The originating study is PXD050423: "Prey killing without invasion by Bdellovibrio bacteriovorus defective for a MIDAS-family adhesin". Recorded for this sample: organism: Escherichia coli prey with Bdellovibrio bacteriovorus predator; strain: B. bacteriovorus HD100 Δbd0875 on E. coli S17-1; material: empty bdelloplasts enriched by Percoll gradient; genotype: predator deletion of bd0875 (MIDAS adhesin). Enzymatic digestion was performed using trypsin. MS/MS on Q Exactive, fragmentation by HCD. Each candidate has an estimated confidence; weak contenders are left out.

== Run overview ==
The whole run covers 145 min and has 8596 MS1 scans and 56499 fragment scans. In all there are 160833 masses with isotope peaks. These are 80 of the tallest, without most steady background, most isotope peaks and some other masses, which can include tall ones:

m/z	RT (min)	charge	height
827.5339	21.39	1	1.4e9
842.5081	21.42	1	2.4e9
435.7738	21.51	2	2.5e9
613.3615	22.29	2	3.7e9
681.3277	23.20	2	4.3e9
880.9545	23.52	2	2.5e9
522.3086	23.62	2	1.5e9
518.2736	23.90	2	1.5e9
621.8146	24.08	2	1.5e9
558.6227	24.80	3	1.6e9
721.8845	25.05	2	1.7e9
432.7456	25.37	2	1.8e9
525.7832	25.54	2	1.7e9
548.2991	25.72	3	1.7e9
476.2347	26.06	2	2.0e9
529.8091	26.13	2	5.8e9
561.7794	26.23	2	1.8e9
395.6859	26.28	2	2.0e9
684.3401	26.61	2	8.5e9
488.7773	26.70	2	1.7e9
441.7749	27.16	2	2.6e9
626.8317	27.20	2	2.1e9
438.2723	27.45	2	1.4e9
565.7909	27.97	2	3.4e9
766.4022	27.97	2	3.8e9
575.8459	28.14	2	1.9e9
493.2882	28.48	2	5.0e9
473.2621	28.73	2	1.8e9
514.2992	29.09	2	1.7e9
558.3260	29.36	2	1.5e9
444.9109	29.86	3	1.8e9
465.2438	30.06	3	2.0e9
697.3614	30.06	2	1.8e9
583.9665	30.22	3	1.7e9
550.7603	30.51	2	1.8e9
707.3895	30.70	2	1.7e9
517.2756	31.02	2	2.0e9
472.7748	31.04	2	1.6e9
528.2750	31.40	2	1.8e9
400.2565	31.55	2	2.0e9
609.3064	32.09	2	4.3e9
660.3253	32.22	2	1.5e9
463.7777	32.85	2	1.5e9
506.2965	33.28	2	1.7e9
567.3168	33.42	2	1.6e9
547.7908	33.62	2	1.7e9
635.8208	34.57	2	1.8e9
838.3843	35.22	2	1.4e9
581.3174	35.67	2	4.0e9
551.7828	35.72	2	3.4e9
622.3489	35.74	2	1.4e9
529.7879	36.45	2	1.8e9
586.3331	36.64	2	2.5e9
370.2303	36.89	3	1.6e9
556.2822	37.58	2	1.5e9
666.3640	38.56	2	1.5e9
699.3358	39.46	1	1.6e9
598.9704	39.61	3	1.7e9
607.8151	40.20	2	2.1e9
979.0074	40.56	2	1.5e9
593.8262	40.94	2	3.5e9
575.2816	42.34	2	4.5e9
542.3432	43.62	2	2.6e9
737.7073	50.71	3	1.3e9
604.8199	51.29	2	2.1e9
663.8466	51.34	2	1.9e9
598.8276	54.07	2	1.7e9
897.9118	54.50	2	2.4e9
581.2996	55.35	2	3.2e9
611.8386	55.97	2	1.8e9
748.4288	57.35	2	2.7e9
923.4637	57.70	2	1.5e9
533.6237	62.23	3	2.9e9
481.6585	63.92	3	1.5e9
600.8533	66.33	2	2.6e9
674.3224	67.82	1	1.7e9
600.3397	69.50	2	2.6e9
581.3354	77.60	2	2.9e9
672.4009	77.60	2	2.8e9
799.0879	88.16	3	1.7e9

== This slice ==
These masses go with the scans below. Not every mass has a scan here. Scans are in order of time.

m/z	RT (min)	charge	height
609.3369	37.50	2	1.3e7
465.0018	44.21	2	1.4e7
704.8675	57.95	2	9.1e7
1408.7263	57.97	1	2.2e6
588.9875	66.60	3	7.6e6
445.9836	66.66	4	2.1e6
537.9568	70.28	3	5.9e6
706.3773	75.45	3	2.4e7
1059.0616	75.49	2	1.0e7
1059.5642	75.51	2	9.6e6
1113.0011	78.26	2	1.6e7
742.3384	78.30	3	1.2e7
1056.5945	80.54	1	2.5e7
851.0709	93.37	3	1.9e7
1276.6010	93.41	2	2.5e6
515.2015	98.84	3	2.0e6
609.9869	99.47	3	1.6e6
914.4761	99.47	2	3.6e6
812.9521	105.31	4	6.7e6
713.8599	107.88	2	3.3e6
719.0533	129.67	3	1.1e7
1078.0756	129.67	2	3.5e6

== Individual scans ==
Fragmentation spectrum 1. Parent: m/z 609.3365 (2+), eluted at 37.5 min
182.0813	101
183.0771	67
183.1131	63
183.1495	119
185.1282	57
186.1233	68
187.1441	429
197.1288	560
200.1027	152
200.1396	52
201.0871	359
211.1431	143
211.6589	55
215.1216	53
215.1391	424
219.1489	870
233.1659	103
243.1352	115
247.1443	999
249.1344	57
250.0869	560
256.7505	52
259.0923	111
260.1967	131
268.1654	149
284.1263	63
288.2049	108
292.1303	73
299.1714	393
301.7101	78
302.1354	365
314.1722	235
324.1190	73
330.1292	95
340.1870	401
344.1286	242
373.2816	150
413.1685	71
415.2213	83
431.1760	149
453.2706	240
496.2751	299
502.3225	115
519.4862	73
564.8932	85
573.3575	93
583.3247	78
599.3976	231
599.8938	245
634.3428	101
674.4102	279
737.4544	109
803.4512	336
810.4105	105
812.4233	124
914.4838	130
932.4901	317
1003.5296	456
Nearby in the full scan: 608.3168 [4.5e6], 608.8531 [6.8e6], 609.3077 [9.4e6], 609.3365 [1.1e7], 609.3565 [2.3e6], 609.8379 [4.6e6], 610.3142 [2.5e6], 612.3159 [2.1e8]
Best hit: ITAEETAELLK
Assignment confidence: confident
Alternatives: none in contention
Interpreted peaks: {"y2": 260.1967, "y3": 373.2816, "y4": 502.3225, "y5": 573.3575, "y6": 674.4102, "y7": 803.4512, "y8": 932.4901, "y9": 1003.5296, "b2": 215.1391, "b4": 415.2213, "y8-H2O": 914.4838, "b2-H2O": 197.1288, "b3-H2O": 268.1654, "a2": 187.1441, "int(TAE-H2O)": 284.1263, "int(TAE)": 302.1354, "int(AEL)": 314.1722, "int(AEE)": 330.1292, "int(TAEE)": 431.1760}

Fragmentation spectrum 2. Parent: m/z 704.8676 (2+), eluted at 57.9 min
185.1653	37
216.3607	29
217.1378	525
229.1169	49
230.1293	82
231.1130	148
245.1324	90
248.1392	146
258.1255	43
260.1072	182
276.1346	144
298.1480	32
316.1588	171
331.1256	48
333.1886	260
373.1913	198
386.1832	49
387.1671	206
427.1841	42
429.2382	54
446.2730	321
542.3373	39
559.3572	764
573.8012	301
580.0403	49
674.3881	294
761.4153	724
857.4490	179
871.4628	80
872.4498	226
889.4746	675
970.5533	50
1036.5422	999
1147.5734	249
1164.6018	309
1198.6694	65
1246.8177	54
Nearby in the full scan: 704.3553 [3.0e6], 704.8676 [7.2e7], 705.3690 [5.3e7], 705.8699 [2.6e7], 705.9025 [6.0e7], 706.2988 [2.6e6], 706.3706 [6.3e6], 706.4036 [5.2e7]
Best hit: LMQFQSDILGTR
Assignment confidence: confident
Alternatives: none in contention
Interpreted peaks: {"y3": 333.1886, "y4": 446.2730, "y5": 559.3572, "y6": 674.3881, "y7": 761.4153, "y8": 889.4746, "y9": 1036.5422, "y10": 1164.6018, "b2": 245.1324, "b3": 373.1913, "y3-NH3": 316.1588, "y8-H2O": 871.4628, "y8-NH3": 872.4498, "y10-NH3": 1147.5734, "y10-H2O(2+)": 573.8012, "a2": 217.1378, "int(DI)": 229.1169, "int(QF-CO)": 248.1392, "int(MQ)": 260.1072, "int(QF)": 276.1346, "int(QSD)": 331.1256, "int(SDIL)": 429.2382}

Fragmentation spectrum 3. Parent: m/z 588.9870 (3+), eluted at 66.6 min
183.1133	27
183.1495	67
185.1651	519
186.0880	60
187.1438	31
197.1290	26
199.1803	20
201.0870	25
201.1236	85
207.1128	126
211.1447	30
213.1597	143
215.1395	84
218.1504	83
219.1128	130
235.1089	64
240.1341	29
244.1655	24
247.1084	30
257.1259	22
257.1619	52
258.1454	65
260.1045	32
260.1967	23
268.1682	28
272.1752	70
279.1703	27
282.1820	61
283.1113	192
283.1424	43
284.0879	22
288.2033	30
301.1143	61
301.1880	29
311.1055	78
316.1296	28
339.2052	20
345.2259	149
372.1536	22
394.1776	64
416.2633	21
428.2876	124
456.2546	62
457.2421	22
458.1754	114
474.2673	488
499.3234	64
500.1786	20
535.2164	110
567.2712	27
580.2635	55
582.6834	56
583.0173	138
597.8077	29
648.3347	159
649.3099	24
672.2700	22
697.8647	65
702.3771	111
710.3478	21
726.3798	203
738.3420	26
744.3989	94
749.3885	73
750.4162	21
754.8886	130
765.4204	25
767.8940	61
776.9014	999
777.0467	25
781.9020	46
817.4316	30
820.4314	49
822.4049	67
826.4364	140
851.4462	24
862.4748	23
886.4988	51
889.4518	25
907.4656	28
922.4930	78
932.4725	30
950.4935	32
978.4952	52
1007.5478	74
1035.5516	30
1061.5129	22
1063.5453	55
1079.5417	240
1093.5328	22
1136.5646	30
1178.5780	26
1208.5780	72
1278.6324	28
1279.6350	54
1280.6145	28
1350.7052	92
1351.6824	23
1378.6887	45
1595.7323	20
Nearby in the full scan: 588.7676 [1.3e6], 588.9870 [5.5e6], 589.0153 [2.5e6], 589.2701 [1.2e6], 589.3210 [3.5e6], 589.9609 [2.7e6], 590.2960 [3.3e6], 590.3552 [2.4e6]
Best hit: unidentified

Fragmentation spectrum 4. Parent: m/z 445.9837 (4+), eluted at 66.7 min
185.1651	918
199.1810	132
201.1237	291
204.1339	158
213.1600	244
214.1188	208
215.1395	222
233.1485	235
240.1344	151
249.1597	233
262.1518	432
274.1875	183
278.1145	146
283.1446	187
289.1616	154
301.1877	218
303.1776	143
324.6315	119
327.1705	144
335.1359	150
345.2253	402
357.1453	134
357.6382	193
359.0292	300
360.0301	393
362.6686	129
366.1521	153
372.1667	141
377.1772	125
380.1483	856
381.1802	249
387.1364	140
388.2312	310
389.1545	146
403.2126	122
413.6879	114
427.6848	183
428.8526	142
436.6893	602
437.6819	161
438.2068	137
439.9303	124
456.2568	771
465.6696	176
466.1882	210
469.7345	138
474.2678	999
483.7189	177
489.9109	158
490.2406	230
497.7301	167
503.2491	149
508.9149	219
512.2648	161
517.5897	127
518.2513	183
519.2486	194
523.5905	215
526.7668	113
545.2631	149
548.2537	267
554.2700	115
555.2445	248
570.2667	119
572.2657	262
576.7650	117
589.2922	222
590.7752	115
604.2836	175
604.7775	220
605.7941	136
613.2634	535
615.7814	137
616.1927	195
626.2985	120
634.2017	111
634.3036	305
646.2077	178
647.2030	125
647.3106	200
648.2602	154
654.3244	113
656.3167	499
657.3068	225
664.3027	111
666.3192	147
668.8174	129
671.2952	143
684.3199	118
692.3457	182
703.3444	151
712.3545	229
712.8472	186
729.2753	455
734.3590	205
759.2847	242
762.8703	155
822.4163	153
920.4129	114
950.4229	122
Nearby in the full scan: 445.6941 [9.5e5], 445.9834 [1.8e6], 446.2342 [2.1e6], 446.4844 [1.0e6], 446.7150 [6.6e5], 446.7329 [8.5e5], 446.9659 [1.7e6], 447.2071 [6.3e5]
Best hit: IVTGVTASQALLDEAVR and a calcium ion in place of two protons (+37.947 Da), position not fixed by the fragments
Assignment confidence: fairly confident
Alternatives: none in contention
Interpreted peaks: {"y2": 274.1875, "y3": 345.2253, "y4": 474.2678, "y10(2+)": 570.2667, "y11(2+)": 605.7941, "y12(2+)": 656.3167, "y14(2+)": 734.3590, "b2": 213.1600, "y4-H2O": 456.2568, "y12-H2O(2+)": 647.3106, "a2": 185.1651, "int(LLD[Cation:Ca])": 380.1483}

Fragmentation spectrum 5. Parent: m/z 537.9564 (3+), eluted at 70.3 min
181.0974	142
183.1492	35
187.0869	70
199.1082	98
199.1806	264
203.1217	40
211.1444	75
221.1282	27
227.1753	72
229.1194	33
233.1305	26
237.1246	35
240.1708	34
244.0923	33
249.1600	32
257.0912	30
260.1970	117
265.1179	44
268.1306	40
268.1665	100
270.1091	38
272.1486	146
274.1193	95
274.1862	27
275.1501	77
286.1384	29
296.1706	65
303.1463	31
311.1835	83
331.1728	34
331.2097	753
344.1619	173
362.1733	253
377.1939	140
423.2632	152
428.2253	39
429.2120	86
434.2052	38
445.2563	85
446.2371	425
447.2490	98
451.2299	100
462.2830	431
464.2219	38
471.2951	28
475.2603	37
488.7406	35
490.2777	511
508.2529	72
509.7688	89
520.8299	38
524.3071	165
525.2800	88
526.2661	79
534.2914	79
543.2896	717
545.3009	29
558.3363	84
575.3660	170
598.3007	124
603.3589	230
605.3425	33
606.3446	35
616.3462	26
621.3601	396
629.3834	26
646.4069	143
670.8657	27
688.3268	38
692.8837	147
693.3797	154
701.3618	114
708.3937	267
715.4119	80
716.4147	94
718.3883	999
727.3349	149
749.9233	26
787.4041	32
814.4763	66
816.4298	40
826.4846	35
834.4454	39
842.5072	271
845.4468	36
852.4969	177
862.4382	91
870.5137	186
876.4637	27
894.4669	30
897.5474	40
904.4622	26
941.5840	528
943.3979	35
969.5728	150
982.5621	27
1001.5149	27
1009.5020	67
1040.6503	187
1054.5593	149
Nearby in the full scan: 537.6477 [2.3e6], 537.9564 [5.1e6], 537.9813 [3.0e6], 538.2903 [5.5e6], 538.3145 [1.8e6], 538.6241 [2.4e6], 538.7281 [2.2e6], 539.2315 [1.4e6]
Best hit: RYGILDWSPTYLK
Assignment confidence: confident
Alternatives: none in contention
Interpreted peaks: {"y2": 260.1970, "y3": 423.2632, "y4": 524.3071, "y5": 621.3601, "y5(2+)": 311.1835, "y6": 708.3937, "y7": 894.4669, "y8": 1009.5020, "b3": 377.1939, "b4": 490.2777, "b5": 603.3589, "b6": 718.3883, "b7": 904.4622, "y7-H2O": 876.4637, "b2-NH3": 303.1463, "b6-NH3": 701.3618, "a4": 462.2830, "a5": 575.3660, "int(SPT-H2O)": 268.1306, "int(SPT)": 286.1384, "int(PTY-H2O)": 344.1619, "int(PTY)": 362.1733}

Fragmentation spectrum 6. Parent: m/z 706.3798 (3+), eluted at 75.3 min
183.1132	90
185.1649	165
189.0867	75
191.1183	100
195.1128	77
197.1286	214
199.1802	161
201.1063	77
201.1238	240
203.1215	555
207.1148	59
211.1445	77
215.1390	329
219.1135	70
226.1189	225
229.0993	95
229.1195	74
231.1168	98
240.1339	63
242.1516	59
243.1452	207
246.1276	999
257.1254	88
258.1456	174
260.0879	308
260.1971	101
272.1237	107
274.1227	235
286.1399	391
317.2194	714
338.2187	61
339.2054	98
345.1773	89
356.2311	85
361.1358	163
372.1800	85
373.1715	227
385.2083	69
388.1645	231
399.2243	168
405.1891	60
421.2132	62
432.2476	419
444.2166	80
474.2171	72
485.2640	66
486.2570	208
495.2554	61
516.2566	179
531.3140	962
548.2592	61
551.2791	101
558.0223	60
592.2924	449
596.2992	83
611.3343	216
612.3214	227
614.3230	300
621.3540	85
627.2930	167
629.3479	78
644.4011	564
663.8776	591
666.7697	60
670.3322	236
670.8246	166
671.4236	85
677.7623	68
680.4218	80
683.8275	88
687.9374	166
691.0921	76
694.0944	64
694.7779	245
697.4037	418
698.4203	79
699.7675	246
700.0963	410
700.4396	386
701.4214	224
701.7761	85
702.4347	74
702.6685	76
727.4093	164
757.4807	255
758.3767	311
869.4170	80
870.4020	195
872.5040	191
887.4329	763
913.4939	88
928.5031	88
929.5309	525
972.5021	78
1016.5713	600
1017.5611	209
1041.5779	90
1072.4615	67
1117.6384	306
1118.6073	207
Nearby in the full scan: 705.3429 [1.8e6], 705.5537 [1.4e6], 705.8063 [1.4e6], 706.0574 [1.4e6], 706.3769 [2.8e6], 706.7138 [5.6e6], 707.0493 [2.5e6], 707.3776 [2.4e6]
Best hit: C[Carbamidomethyl]INKLEEITSGDLIVDGLK
Assignment confidence: confident
Alternatives: none in contention
Interpreted peaks: {"y2": 260.1971, "y3": 317.2194, "y4": 432.2476, "y5": 531.3140, "y6": 644.4011, "y7": 757.4807, "y8": 872.5040, "y9": 929.5309, "y10": 1016.5713, "b2": 274.1227, "b3": 388.1645, "b4": 516.2566, "b5": 629.3479, "b6": 758.3767, "b7": 887.4329, "b7(2+)": 444.2166, "b9(2+)": 551.2791, "y17-H2O(2+)": 913.4939, "b5-H2O": 611.3343, "b5-NH3": 612.3214, "b7-H2O": 869.4170, "b7-NH3": 870.4020, "a2": 246.1276, "int(TS)": 189.0867, "int(IT-H2O)": 197.1286, "int(DL-CO)": 201.1238, "int(IT)": 215.1390, "int(DL)": 229.1195, "int(NK)": 243.1452, "int(SGD)": 260.0879, "int(VDG)": 272.1237, "int(GDL)": 286.1399, "int(INK)": 356.2311, "int(TSGD)": 361.1358, "int(LEE)": 372.1800, "int(SGDL)": 373.1715, "int(IVDG)": 385.2083, "int(GDLI)": 399.2243, "int(LEEI)": 485.2640}

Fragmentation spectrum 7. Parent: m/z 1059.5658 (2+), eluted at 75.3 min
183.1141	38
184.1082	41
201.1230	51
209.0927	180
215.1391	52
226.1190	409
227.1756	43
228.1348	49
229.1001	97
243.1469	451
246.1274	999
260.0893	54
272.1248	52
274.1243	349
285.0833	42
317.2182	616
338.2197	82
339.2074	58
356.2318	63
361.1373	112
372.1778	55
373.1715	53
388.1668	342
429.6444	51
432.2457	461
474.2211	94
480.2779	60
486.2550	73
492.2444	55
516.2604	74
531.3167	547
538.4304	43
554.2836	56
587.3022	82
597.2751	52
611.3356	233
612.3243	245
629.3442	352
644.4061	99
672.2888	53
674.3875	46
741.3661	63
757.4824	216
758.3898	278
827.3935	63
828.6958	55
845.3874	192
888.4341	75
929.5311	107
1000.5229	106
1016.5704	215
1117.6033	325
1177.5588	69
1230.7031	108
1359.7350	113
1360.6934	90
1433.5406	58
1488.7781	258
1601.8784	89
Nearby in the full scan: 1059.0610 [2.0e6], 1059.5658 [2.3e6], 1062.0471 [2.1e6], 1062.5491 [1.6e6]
Best hit: C[Carbamidomethyl]INKLEEITSGDLIVDGLK selected as M+1
Assignment confidence: confident
Alternatives: none in contention
Interpreted peaks: {"y3": 317.2182, "y4": 432.2457, "y5": 531.3167, "y6": 644.4061, "y7": 757.4824, "y9": 929.5311, "y10": 1016.5704, "y11": 1117.6033, "y12": 1230.7031, "y13": 1359.7350, "y14": 1488.7781, "y15": 1601.8784, "b2": 274.1243, "b3": 388.1668, "b4": 516.2604, "b5": 629.3442, "b6": 758.3898, "b8": 1000.5229, "b5-H2O": 611.3356, "b5-NH3": 612.3243, "b6-NH3": 741.3661, "a2": 246.1274, "int(IT)": 215.1391, "int(LI)": 227.1756, "int(IN)": 228.1348, "int(NK)": 243.1469, "int(SGD)": 260.0893, "int(VDG)": 272.1248, "int(INK)": 356.2318, "int(TSGD)": 361.1373, "int(LEE)": 372.1778, "int(SGDL)": 373.1715}

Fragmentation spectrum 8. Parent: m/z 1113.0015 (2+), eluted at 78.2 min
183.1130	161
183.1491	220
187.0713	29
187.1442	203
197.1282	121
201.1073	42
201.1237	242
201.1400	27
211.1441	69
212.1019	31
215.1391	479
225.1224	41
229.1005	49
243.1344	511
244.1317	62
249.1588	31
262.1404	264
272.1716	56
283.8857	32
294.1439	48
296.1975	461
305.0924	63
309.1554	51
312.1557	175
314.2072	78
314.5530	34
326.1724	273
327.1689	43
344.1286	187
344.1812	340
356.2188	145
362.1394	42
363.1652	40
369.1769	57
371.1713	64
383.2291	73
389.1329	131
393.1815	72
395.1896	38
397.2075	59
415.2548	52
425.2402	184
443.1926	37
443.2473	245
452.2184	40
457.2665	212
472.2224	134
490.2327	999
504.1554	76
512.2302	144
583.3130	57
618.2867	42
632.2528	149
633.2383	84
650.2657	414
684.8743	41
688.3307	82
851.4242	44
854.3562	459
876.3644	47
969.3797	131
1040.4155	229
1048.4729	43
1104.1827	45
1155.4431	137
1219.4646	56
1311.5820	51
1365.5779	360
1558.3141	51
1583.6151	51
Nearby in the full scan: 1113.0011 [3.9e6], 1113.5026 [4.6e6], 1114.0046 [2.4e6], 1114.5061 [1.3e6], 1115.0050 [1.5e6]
Best hit: VTLELSGC[Carbamidomethyl]PIDADGFC[Carbamidomethyl]PMDK
Assignment confidence: confident
Alternatives: none in contention
Interpreted peaks: {"y2": 262.1404, "y3": 393.1815, "y4": 490.2327, "y5": 650.2657, "y7": 854.3562, "y8": 969.3797, "y9": 1040.4155, "y10": 1155.4431, "y12": 1365.5779, "b2": 201.1237, "b3": 314.2072, "b4": 443.2473, "y2-H2O": 244.1317, "y4-H2O": 472.2224, "y5-H2O": 632.2528, "y5-NH3": 633.2383, "b2-H2O": 183.1130, "b3-H2O": 296.1975, "b4-H2O": 425.2402, "a4": 415.2548, "int(PI-CO)": 183.1491, "int(DA)": 187.0713, "int(TL-CO)": 187.1442, "int(TL-H2O)": 197.1282, "int(PM-CO)": 201.1073, "int(PI)": 211.1441, "int(TL)": 215.1391, "int(LE-H2O)": 225.1224, "int(PM)": 229.1005, "int(LE)": 243.1344, "int(SGC[Carbamidomethyl])": 305.0924, "int(PID)": 326.1724, "int(PMD)": 344.1286, "int(TLE)": 344.1812, "int(LEL)": 356.2188, "int(C[Carbamidomethyl]PI)": 371.1713, "int(C[Carbamidomethyl]PM)": 389.1329, "int(PIDA)": 397.2075, "int(TLEL)": 457.2665, "int(C[Carbamidomethyl]PMD)": 504.1554}

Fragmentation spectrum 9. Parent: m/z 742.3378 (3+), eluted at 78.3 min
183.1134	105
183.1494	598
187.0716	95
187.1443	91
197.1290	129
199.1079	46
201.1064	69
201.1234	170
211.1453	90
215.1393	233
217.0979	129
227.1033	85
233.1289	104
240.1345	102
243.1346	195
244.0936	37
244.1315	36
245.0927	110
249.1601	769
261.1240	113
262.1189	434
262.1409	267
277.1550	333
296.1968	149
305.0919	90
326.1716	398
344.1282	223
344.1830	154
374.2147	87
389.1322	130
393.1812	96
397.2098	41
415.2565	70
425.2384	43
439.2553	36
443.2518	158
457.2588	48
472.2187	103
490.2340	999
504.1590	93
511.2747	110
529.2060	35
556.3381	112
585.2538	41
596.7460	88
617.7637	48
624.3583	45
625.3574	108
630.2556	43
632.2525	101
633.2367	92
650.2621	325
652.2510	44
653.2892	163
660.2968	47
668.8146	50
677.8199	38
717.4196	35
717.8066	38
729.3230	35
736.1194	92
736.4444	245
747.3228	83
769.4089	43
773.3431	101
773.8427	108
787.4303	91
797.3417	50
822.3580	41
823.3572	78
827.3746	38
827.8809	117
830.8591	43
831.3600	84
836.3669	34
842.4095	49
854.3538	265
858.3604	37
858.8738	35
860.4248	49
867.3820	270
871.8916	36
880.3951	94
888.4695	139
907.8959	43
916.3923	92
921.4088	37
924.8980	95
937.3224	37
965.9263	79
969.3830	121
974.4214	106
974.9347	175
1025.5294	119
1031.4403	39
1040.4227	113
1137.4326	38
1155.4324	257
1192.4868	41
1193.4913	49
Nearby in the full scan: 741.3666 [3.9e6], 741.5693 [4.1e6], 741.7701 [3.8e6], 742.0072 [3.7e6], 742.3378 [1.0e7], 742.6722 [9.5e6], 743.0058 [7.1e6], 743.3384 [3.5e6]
Same neutral mass as scan 8, in a different charge state and at about the same time. The peaks in common include that scan's y2, y3, y4, y5, y7, y8, y9 and y10.
Best hit: VTLELSGC[Carbamidomethyl]PIDADGFC[Carbamidomethyl]PMDK
Assignment confidence: confident
Alternatives: none in contention
Interpreted peaks: {"y2": 262.1409, "y3": 393.1812, "y4": 490.2340, "y5": 650.2621, "y6": 797.3417, "y7": 854.3538, "y8": 969.3830, "y9": 1040.4227, "y10": 1155.4324, "b2": 201.1234, "b4": 443.2518, "b5": 556.3381, "b8": 860.4248, "y2-H2O": 244.1315, "y4-H2O": 472.2187, "y5-H2O": 632.2525, "y5-NH3": 633.2367, "y10-H2O": 1137.4326, "b2-H2O": 183.1134, "b3-H2O": 296.1968, "b4-H2O": 425.2384, "b6-H2O": 625.3574, "b8-H2O": 842.4095, "a4": 415.2565, "int(ADG)": 244.0936, "int(SGC[Carbamidomethyl])": 305.0919, "int(PID)": 326.1716, "int(PMD)": 344.1282, "int(TLE)": 344.1830, "int(C[Carbamidomethyl]PM)": 389.1322, "int(PIDA)": 397.2098, "int(C[Carbamidomethyl]PMD)": 504.1590}

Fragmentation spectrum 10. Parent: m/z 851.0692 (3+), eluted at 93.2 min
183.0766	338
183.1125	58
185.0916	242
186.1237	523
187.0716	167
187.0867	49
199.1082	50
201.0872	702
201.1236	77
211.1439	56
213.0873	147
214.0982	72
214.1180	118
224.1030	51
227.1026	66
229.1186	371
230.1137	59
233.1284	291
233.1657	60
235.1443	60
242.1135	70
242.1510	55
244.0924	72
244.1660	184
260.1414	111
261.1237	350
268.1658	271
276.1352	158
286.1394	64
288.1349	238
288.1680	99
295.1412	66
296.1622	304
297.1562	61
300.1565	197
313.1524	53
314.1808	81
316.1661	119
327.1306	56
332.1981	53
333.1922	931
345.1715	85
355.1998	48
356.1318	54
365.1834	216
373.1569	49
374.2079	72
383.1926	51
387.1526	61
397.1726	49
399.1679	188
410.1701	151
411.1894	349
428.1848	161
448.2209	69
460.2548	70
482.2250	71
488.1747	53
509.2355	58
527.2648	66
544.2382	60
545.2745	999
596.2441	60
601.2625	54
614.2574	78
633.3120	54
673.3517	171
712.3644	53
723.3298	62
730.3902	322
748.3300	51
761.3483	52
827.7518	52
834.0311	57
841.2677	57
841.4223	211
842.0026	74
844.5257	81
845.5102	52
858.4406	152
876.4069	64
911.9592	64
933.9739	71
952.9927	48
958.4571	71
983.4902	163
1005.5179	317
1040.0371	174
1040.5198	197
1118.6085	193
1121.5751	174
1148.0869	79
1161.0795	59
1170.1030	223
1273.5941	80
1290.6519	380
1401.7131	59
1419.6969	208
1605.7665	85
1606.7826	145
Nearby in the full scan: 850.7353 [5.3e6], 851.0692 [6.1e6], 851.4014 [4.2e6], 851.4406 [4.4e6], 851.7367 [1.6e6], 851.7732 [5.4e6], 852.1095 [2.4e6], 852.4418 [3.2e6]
Best hit: EAIDAGTTWWEGDLFQGKPDWK selected as M+1
Assignment confidence: confident
Alternatives: none in contention
Interpreted peaks: {"y2": 333.1922, "y3": 448.2209, "y4": 545.2745, "y6": 730.3902, "y7": 858.4406, "y8": 1005.5179, "y9": 1118.6085, "y11": 1290.6519, "y12": 1419.6969, "y13": 1605.7665, "b2": 201.0872, "y2-NH3": 316.1661, "y4-H2O": 527.2648, "y7-NH3": 841.4223, "b2-H2O": 183.0766, "b3-H2O": 296.1622, "b4-H2O": 411.1894, "b5-H2O": 482.2250, "int(AGT)": 230.1137, "int(DAG)": 244.0924, "int(GDL)": 286.1394, "int(AID)": 300.1565, "int(QGK)": 314.1808, "int(PDW)": 399.1679, "y13+i": 1606.7826}

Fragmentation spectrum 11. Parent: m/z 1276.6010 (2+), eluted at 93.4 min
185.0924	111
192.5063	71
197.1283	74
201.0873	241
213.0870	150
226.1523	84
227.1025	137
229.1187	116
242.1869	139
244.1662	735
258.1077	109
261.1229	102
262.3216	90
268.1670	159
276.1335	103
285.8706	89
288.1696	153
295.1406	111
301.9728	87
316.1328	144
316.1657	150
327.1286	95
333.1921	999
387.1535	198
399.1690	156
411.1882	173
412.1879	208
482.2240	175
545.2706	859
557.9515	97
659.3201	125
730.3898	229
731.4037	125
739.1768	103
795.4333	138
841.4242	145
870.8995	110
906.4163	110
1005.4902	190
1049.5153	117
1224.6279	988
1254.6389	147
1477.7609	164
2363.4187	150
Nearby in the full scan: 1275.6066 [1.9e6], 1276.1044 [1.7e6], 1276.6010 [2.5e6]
Best hit: EAIDAGTTWWEGDLFQGKPDWK selected as M+2
Assignment confidence: tentative
Alternatives: none in contention
Interpreted peaks: {"y2": 333.1921, "y4": 545.2706, "y6": 730.3898, "b2": 201.0873, "y2-NH3": 316.1657, "y7-NH3": 841.4242, "b4-H2O": 411.1882, "b5-H2O": 482.2240, "int(PDW)": 399.1690}

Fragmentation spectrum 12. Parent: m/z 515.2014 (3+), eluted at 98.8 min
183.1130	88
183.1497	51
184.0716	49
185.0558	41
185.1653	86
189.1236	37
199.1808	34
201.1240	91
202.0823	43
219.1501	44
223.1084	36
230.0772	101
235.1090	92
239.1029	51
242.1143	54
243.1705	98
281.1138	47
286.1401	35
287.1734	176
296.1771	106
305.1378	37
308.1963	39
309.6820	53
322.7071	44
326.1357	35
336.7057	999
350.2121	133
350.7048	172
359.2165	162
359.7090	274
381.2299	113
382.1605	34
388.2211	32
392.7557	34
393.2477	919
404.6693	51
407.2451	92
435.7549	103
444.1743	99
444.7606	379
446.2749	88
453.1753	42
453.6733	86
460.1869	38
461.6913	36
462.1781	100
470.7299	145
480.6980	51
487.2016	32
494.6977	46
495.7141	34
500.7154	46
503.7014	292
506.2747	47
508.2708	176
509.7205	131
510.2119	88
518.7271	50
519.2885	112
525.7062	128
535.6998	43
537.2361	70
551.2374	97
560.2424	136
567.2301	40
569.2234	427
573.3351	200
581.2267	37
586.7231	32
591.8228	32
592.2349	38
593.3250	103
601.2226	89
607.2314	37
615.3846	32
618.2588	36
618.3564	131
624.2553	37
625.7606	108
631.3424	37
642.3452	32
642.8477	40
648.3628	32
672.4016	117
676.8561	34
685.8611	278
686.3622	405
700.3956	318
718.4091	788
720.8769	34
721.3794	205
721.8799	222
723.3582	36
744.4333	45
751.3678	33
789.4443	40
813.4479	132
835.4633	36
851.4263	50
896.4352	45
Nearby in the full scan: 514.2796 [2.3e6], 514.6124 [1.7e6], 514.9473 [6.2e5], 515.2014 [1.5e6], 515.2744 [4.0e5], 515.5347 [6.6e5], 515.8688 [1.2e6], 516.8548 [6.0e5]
Best hit: none found

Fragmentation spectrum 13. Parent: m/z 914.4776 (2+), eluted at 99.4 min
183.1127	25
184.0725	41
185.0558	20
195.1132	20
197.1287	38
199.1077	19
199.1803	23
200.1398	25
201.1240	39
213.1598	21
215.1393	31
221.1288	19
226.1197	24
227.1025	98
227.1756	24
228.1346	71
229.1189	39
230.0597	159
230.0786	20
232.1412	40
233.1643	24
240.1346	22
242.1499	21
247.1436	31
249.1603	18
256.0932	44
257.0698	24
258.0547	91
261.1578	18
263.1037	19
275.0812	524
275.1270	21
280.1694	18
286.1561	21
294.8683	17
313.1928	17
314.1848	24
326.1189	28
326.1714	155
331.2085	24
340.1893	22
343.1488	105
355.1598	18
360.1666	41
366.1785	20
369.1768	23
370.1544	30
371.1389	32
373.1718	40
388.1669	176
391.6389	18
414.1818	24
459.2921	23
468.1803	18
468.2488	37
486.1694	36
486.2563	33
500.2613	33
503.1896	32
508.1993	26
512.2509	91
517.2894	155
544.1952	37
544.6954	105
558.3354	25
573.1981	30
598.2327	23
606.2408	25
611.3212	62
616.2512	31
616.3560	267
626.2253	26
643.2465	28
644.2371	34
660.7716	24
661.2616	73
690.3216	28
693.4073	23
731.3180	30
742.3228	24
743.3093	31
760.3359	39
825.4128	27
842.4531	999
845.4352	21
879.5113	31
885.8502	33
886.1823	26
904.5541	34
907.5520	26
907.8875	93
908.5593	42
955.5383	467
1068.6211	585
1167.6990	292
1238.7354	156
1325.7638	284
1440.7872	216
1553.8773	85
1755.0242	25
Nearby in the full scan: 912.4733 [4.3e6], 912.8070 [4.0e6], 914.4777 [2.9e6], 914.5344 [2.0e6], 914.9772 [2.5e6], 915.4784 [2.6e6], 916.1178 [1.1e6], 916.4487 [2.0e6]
Best hit: C[Carbamidomethyl]NIDSAVLLPEVWVGR
Assignment confidence: confident
Alternatives: none in contention
Interpreted peaks: {"y2": 232.1412, "y3": 331.2085, "y4": 517.2894, "y5": 616.3560, "y7": 842.4531, "y8": 955.5383, "y9": 1068.6211, "y10": 1167.6990, "y11": 1238.7354, "y12": 1325.7638, "y13": 1440.7872, "y14": 1553.8773, "b2": 275.0812, "b3": 388.1669, "b4": 503.1896, "b6": 661.2616, "b7": 760.3359, "y3-NH3": 314.1848, "y4-NH3": 500.2613, "b2-H2O": 257.0698, "b2-NH3": 258.0547, "b3-H2O": 370.1544, "b3-NH3": 371.1389, "b4-NH3": 486.1694, "b5-NH3": 573.1981, "b6-H2O": 643.2465, "b6-NH3": 644.2371, "b7-H2O": 742.3228, "b7-NH3": 743.3093, "a3": 360.1666, "int(PE-CO)": 199.1077, "int(LL-CO)": 199.1803, "int(NI-CO)": 200.1398, "int(ID-CO)": 201.1240, "int(VL)": 213.1598, "int(PE)": 227.1025, "int(LL)": 227.1756, "int(NI)": 228.1346, "int(ID)": 229.1189, "int(VW)": 286.1561, "int(PEV)": 326.1714, "int(LPE)": 340.1893, "int(DSAV)": 373.1718, "int(PEVW)": 512.2509, "int(PEVWV)": 611.3212}

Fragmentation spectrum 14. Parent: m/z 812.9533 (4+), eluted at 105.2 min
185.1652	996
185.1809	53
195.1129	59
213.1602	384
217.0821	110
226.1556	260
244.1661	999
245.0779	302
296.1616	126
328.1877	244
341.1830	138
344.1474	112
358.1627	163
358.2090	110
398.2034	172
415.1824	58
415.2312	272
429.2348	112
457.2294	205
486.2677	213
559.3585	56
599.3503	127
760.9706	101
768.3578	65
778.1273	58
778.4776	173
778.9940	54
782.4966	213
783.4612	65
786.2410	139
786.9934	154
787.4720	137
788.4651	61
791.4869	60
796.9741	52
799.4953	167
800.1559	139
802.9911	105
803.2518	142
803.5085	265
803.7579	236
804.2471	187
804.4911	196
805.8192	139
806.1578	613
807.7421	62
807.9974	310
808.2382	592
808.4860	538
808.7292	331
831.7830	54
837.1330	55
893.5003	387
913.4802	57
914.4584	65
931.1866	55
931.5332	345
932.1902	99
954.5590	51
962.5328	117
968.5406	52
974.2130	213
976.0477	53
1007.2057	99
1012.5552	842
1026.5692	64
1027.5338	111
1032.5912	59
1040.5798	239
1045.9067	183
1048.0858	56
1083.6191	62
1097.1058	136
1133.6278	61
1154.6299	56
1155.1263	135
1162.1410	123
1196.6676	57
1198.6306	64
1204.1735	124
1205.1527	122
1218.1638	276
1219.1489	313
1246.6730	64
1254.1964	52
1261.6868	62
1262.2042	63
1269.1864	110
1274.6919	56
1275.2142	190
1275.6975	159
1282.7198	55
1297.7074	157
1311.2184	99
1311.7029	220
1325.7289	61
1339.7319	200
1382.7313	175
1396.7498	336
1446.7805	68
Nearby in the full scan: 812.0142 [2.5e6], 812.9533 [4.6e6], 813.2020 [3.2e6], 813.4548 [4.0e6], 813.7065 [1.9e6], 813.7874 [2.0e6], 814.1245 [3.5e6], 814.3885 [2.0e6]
Best hit: IVDEIGLPRGVFNLVLGRGETVGQELAGNPK selected as M+1
Assignment confidence: fairly confident
Alternatives: none in contention
Interpreted peaks: {"y2": 244.1661, "y3": 358.2090, "y4": 415.2312, "y5": 486.2677, "y6": 599.3503, "y9": 913.4802, "y10": 1012.5552, "y25(2+)": 1311.2184, "y26(2+)": 1339.7319, "y26(3+)": 893.5003, "y27(3+)": 931.1866, "y28(3+)": 974.2130, "b2": 213.1602, "b3": 328.1877, "b4": 457.2294, "b23(2+)": 1196.6676, "y2-H2O": 226.1556, "y3-NH3": 341.1830, "y4-NH3": 398.2034, "b10-H2O": 1032.5912, "a2": 185.1652, "a4": 429.2348, "int(VDE)": 344.1474, "int(DEI)": 358.1627, "int(DEIG)": 415.1824}

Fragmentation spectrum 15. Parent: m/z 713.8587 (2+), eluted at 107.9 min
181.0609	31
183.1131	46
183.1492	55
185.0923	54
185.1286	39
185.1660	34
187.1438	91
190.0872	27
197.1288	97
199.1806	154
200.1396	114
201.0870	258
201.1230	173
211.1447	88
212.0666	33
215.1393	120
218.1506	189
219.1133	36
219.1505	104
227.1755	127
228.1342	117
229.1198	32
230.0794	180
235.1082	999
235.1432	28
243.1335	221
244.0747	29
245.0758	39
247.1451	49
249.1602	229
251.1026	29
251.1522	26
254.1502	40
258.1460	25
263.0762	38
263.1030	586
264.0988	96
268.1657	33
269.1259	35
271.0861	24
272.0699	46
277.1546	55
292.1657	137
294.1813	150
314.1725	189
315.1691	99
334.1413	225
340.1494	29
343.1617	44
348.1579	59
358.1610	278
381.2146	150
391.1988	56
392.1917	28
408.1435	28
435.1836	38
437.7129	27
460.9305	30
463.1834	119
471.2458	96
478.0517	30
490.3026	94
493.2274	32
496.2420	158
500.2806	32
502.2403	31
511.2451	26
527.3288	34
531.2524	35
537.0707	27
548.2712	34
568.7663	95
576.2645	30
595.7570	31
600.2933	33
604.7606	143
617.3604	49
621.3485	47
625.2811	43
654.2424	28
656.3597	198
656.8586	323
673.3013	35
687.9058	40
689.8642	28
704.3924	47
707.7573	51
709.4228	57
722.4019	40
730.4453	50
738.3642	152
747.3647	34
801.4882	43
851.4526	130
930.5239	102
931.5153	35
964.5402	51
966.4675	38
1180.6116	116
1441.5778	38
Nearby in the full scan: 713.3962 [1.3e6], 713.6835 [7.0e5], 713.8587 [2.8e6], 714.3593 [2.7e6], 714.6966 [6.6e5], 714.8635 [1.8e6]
Best hit: DFAELLLEDYKA
Assignment confidence: confident
Alternatives: none in contention
Interpreted peaks: {"y2": 218.1506, "y3": 381.2146, "y4": 496.2420, "y5": 625.2811, "y6": 738.3642, "y7": 851.4526, "y8": 964.5402, "b2": 263.1030, "b3": 334.1413, "b4": 463.1834, "b5": 576.2645, "y2-H2O": 200.1396, "y2-NH3": 201.1230, "a2": 235.1082, "a5": 548.2712, "int(AEL)": 314.1725, "int(LED-H2O)": 340.1494, "int(FAE)": 348.1579, "int(LED)": 358.1610, "int(EDY)": 408.1435, "int(LLED)": 471.2458}

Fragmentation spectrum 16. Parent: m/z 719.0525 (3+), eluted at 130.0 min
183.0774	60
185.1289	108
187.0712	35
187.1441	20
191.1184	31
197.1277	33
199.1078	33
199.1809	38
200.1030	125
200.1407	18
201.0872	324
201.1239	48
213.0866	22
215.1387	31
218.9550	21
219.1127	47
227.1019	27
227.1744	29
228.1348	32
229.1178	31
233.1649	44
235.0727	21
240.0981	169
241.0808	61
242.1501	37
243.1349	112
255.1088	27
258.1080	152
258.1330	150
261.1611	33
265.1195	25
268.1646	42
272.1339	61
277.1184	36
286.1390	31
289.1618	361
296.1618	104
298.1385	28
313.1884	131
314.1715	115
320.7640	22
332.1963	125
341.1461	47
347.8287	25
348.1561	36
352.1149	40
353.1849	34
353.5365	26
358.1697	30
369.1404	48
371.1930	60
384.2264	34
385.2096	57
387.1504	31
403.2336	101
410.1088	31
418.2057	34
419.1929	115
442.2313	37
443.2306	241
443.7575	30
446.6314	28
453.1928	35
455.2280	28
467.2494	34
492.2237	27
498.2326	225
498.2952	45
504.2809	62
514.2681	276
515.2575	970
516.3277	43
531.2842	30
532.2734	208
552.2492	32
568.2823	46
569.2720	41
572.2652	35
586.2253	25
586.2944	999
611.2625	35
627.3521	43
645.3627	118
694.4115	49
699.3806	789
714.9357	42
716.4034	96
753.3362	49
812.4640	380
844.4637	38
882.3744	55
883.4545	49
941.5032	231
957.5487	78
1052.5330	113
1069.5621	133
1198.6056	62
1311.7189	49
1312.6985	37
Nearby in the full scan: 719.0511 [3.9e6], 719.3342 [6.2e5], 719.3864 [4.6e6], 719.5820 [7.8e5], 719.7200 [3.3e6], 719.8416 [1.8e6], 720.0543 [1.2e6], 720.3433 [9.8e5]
Best hit: EAIFALAQIEQELIAPENR
Assignment confidence: confident
Alternatives: none in contention
Interpreted peaks: {"y2": 289.1618, "y3": 418.2057, "y4": 515.2575, "y4(2+)": 258.1330, "y5": 586.2944, "y6": 699.3806, "y7": 812.4640, "y8": 941.5032, "y9": 1069.5621, "y10": 1198.6056, "b2": 201.0872, "b3": 314.1715, "b5": 532.2734, "b6": 645.3627, "b7": 716.4034, "b8": 844.4637, "b9": 957.5487, "y2-NH3": 272.1339, "y4-NH3": 498.2326, "y5-H2O": 568.2823, "y5-NH3": 569.2720, "y9-NH3": 1052.5330, "b2-H2O": 183.0774, "b3-H2O": 296.1618, "b4-H2O": 443.2306, "b5-H2O": 514.2681, "b6-H2O": 627.3521, "a5": 504.2809, "int(AI)": 185.1289, "int(FA-CO)": 191.1184, "int(PE-CO)": 199.1078, "int(LI-CO)": 199.1809, "int(AQ)": 200.1030, "int(IE-CO)": 215.1387, "int(FA)": 219.1127, "int(PE)": 227.1019, "int(LI)": 227.1744, "int(IF-CO)": 233.1649, "int(EQ-H2O)": 240.0981, "int(QI)": 242.1501, "int(IE)": 243.1349, "int(EQ)": 258.1080, "int(IF)": 261.1611, "int(APE)": 298.1385, "int(LAQ)": 313.1884, "int(AIF)": 332.1963, "int(PEN)": 341.1461, "int(QIE-H2O)": 353.1849, "int(EQE-H2O)": 369.1404, "int(QIE)": 371.1930, "int(ALAQ)": 384.2264, "int(EQE)": 387.1504, "int(AIFA)": 403.2336, "int(AQIE)": 442.2313}

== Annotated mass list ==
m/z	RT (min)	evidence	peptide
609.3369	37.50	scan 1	ITAEETAELLK
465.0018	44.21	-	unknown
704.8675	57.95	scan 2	LMQFQSDILGTR
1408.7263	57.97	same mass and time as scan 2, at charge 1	LMQFQSDILGTR
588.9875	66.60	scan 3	unknown
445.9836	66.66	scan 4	IVTGVTASQALLDEAVR with a calcium ion in place of two protons (+37.947 Da); the site is not settled
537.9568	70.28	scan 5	RYGILDWSPTYLK
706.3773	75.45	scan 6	C[Carbamidomethyl]INKLEEITSGDLIVDGLK
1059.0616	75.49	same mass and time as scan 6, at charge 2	C[Carbamidomethyl]INKLEEITSGDLIVDGLK
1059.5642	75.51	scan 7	C[Carbamidomethyl]INKLEEITSGDLIVDGLK selected as M+1
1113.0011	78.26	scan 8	VTLELSGC[Carbamidomethyl]PIDADGFC[Carbamidomethyl]PMDK
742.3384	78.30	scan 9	VTLELSGC[Carbamidomethyl]PIDADGFC[Carbamidomethyl]PMDK
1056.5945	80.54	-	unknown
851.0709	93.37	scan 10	EAIDAGTTWWEGDLFQGKPDWK selected as M+1
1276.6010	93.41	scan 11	EAIDAGTTWWEGDLFQGKPDWK selected as M+2 (uncertain)
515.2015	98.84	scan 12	unknown
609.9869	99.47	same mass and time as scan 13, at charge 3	C[Carbamidomethyl]NIDSAVLLPEVWVGR
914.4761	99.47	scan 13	C[Carbamidomethyl]NIDSAVLLPEVWVGR
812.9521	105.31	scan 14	IVDEIGLPRGVFNLVLGRGETVGQELAGNPK selected as M+1
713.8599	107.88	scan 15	DFAELLLEDYKA
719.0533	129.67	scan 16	EAIFALAQIEQELIAPENR
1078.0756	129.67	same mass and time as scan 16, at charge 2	EAIFALAQIEQELIAPENR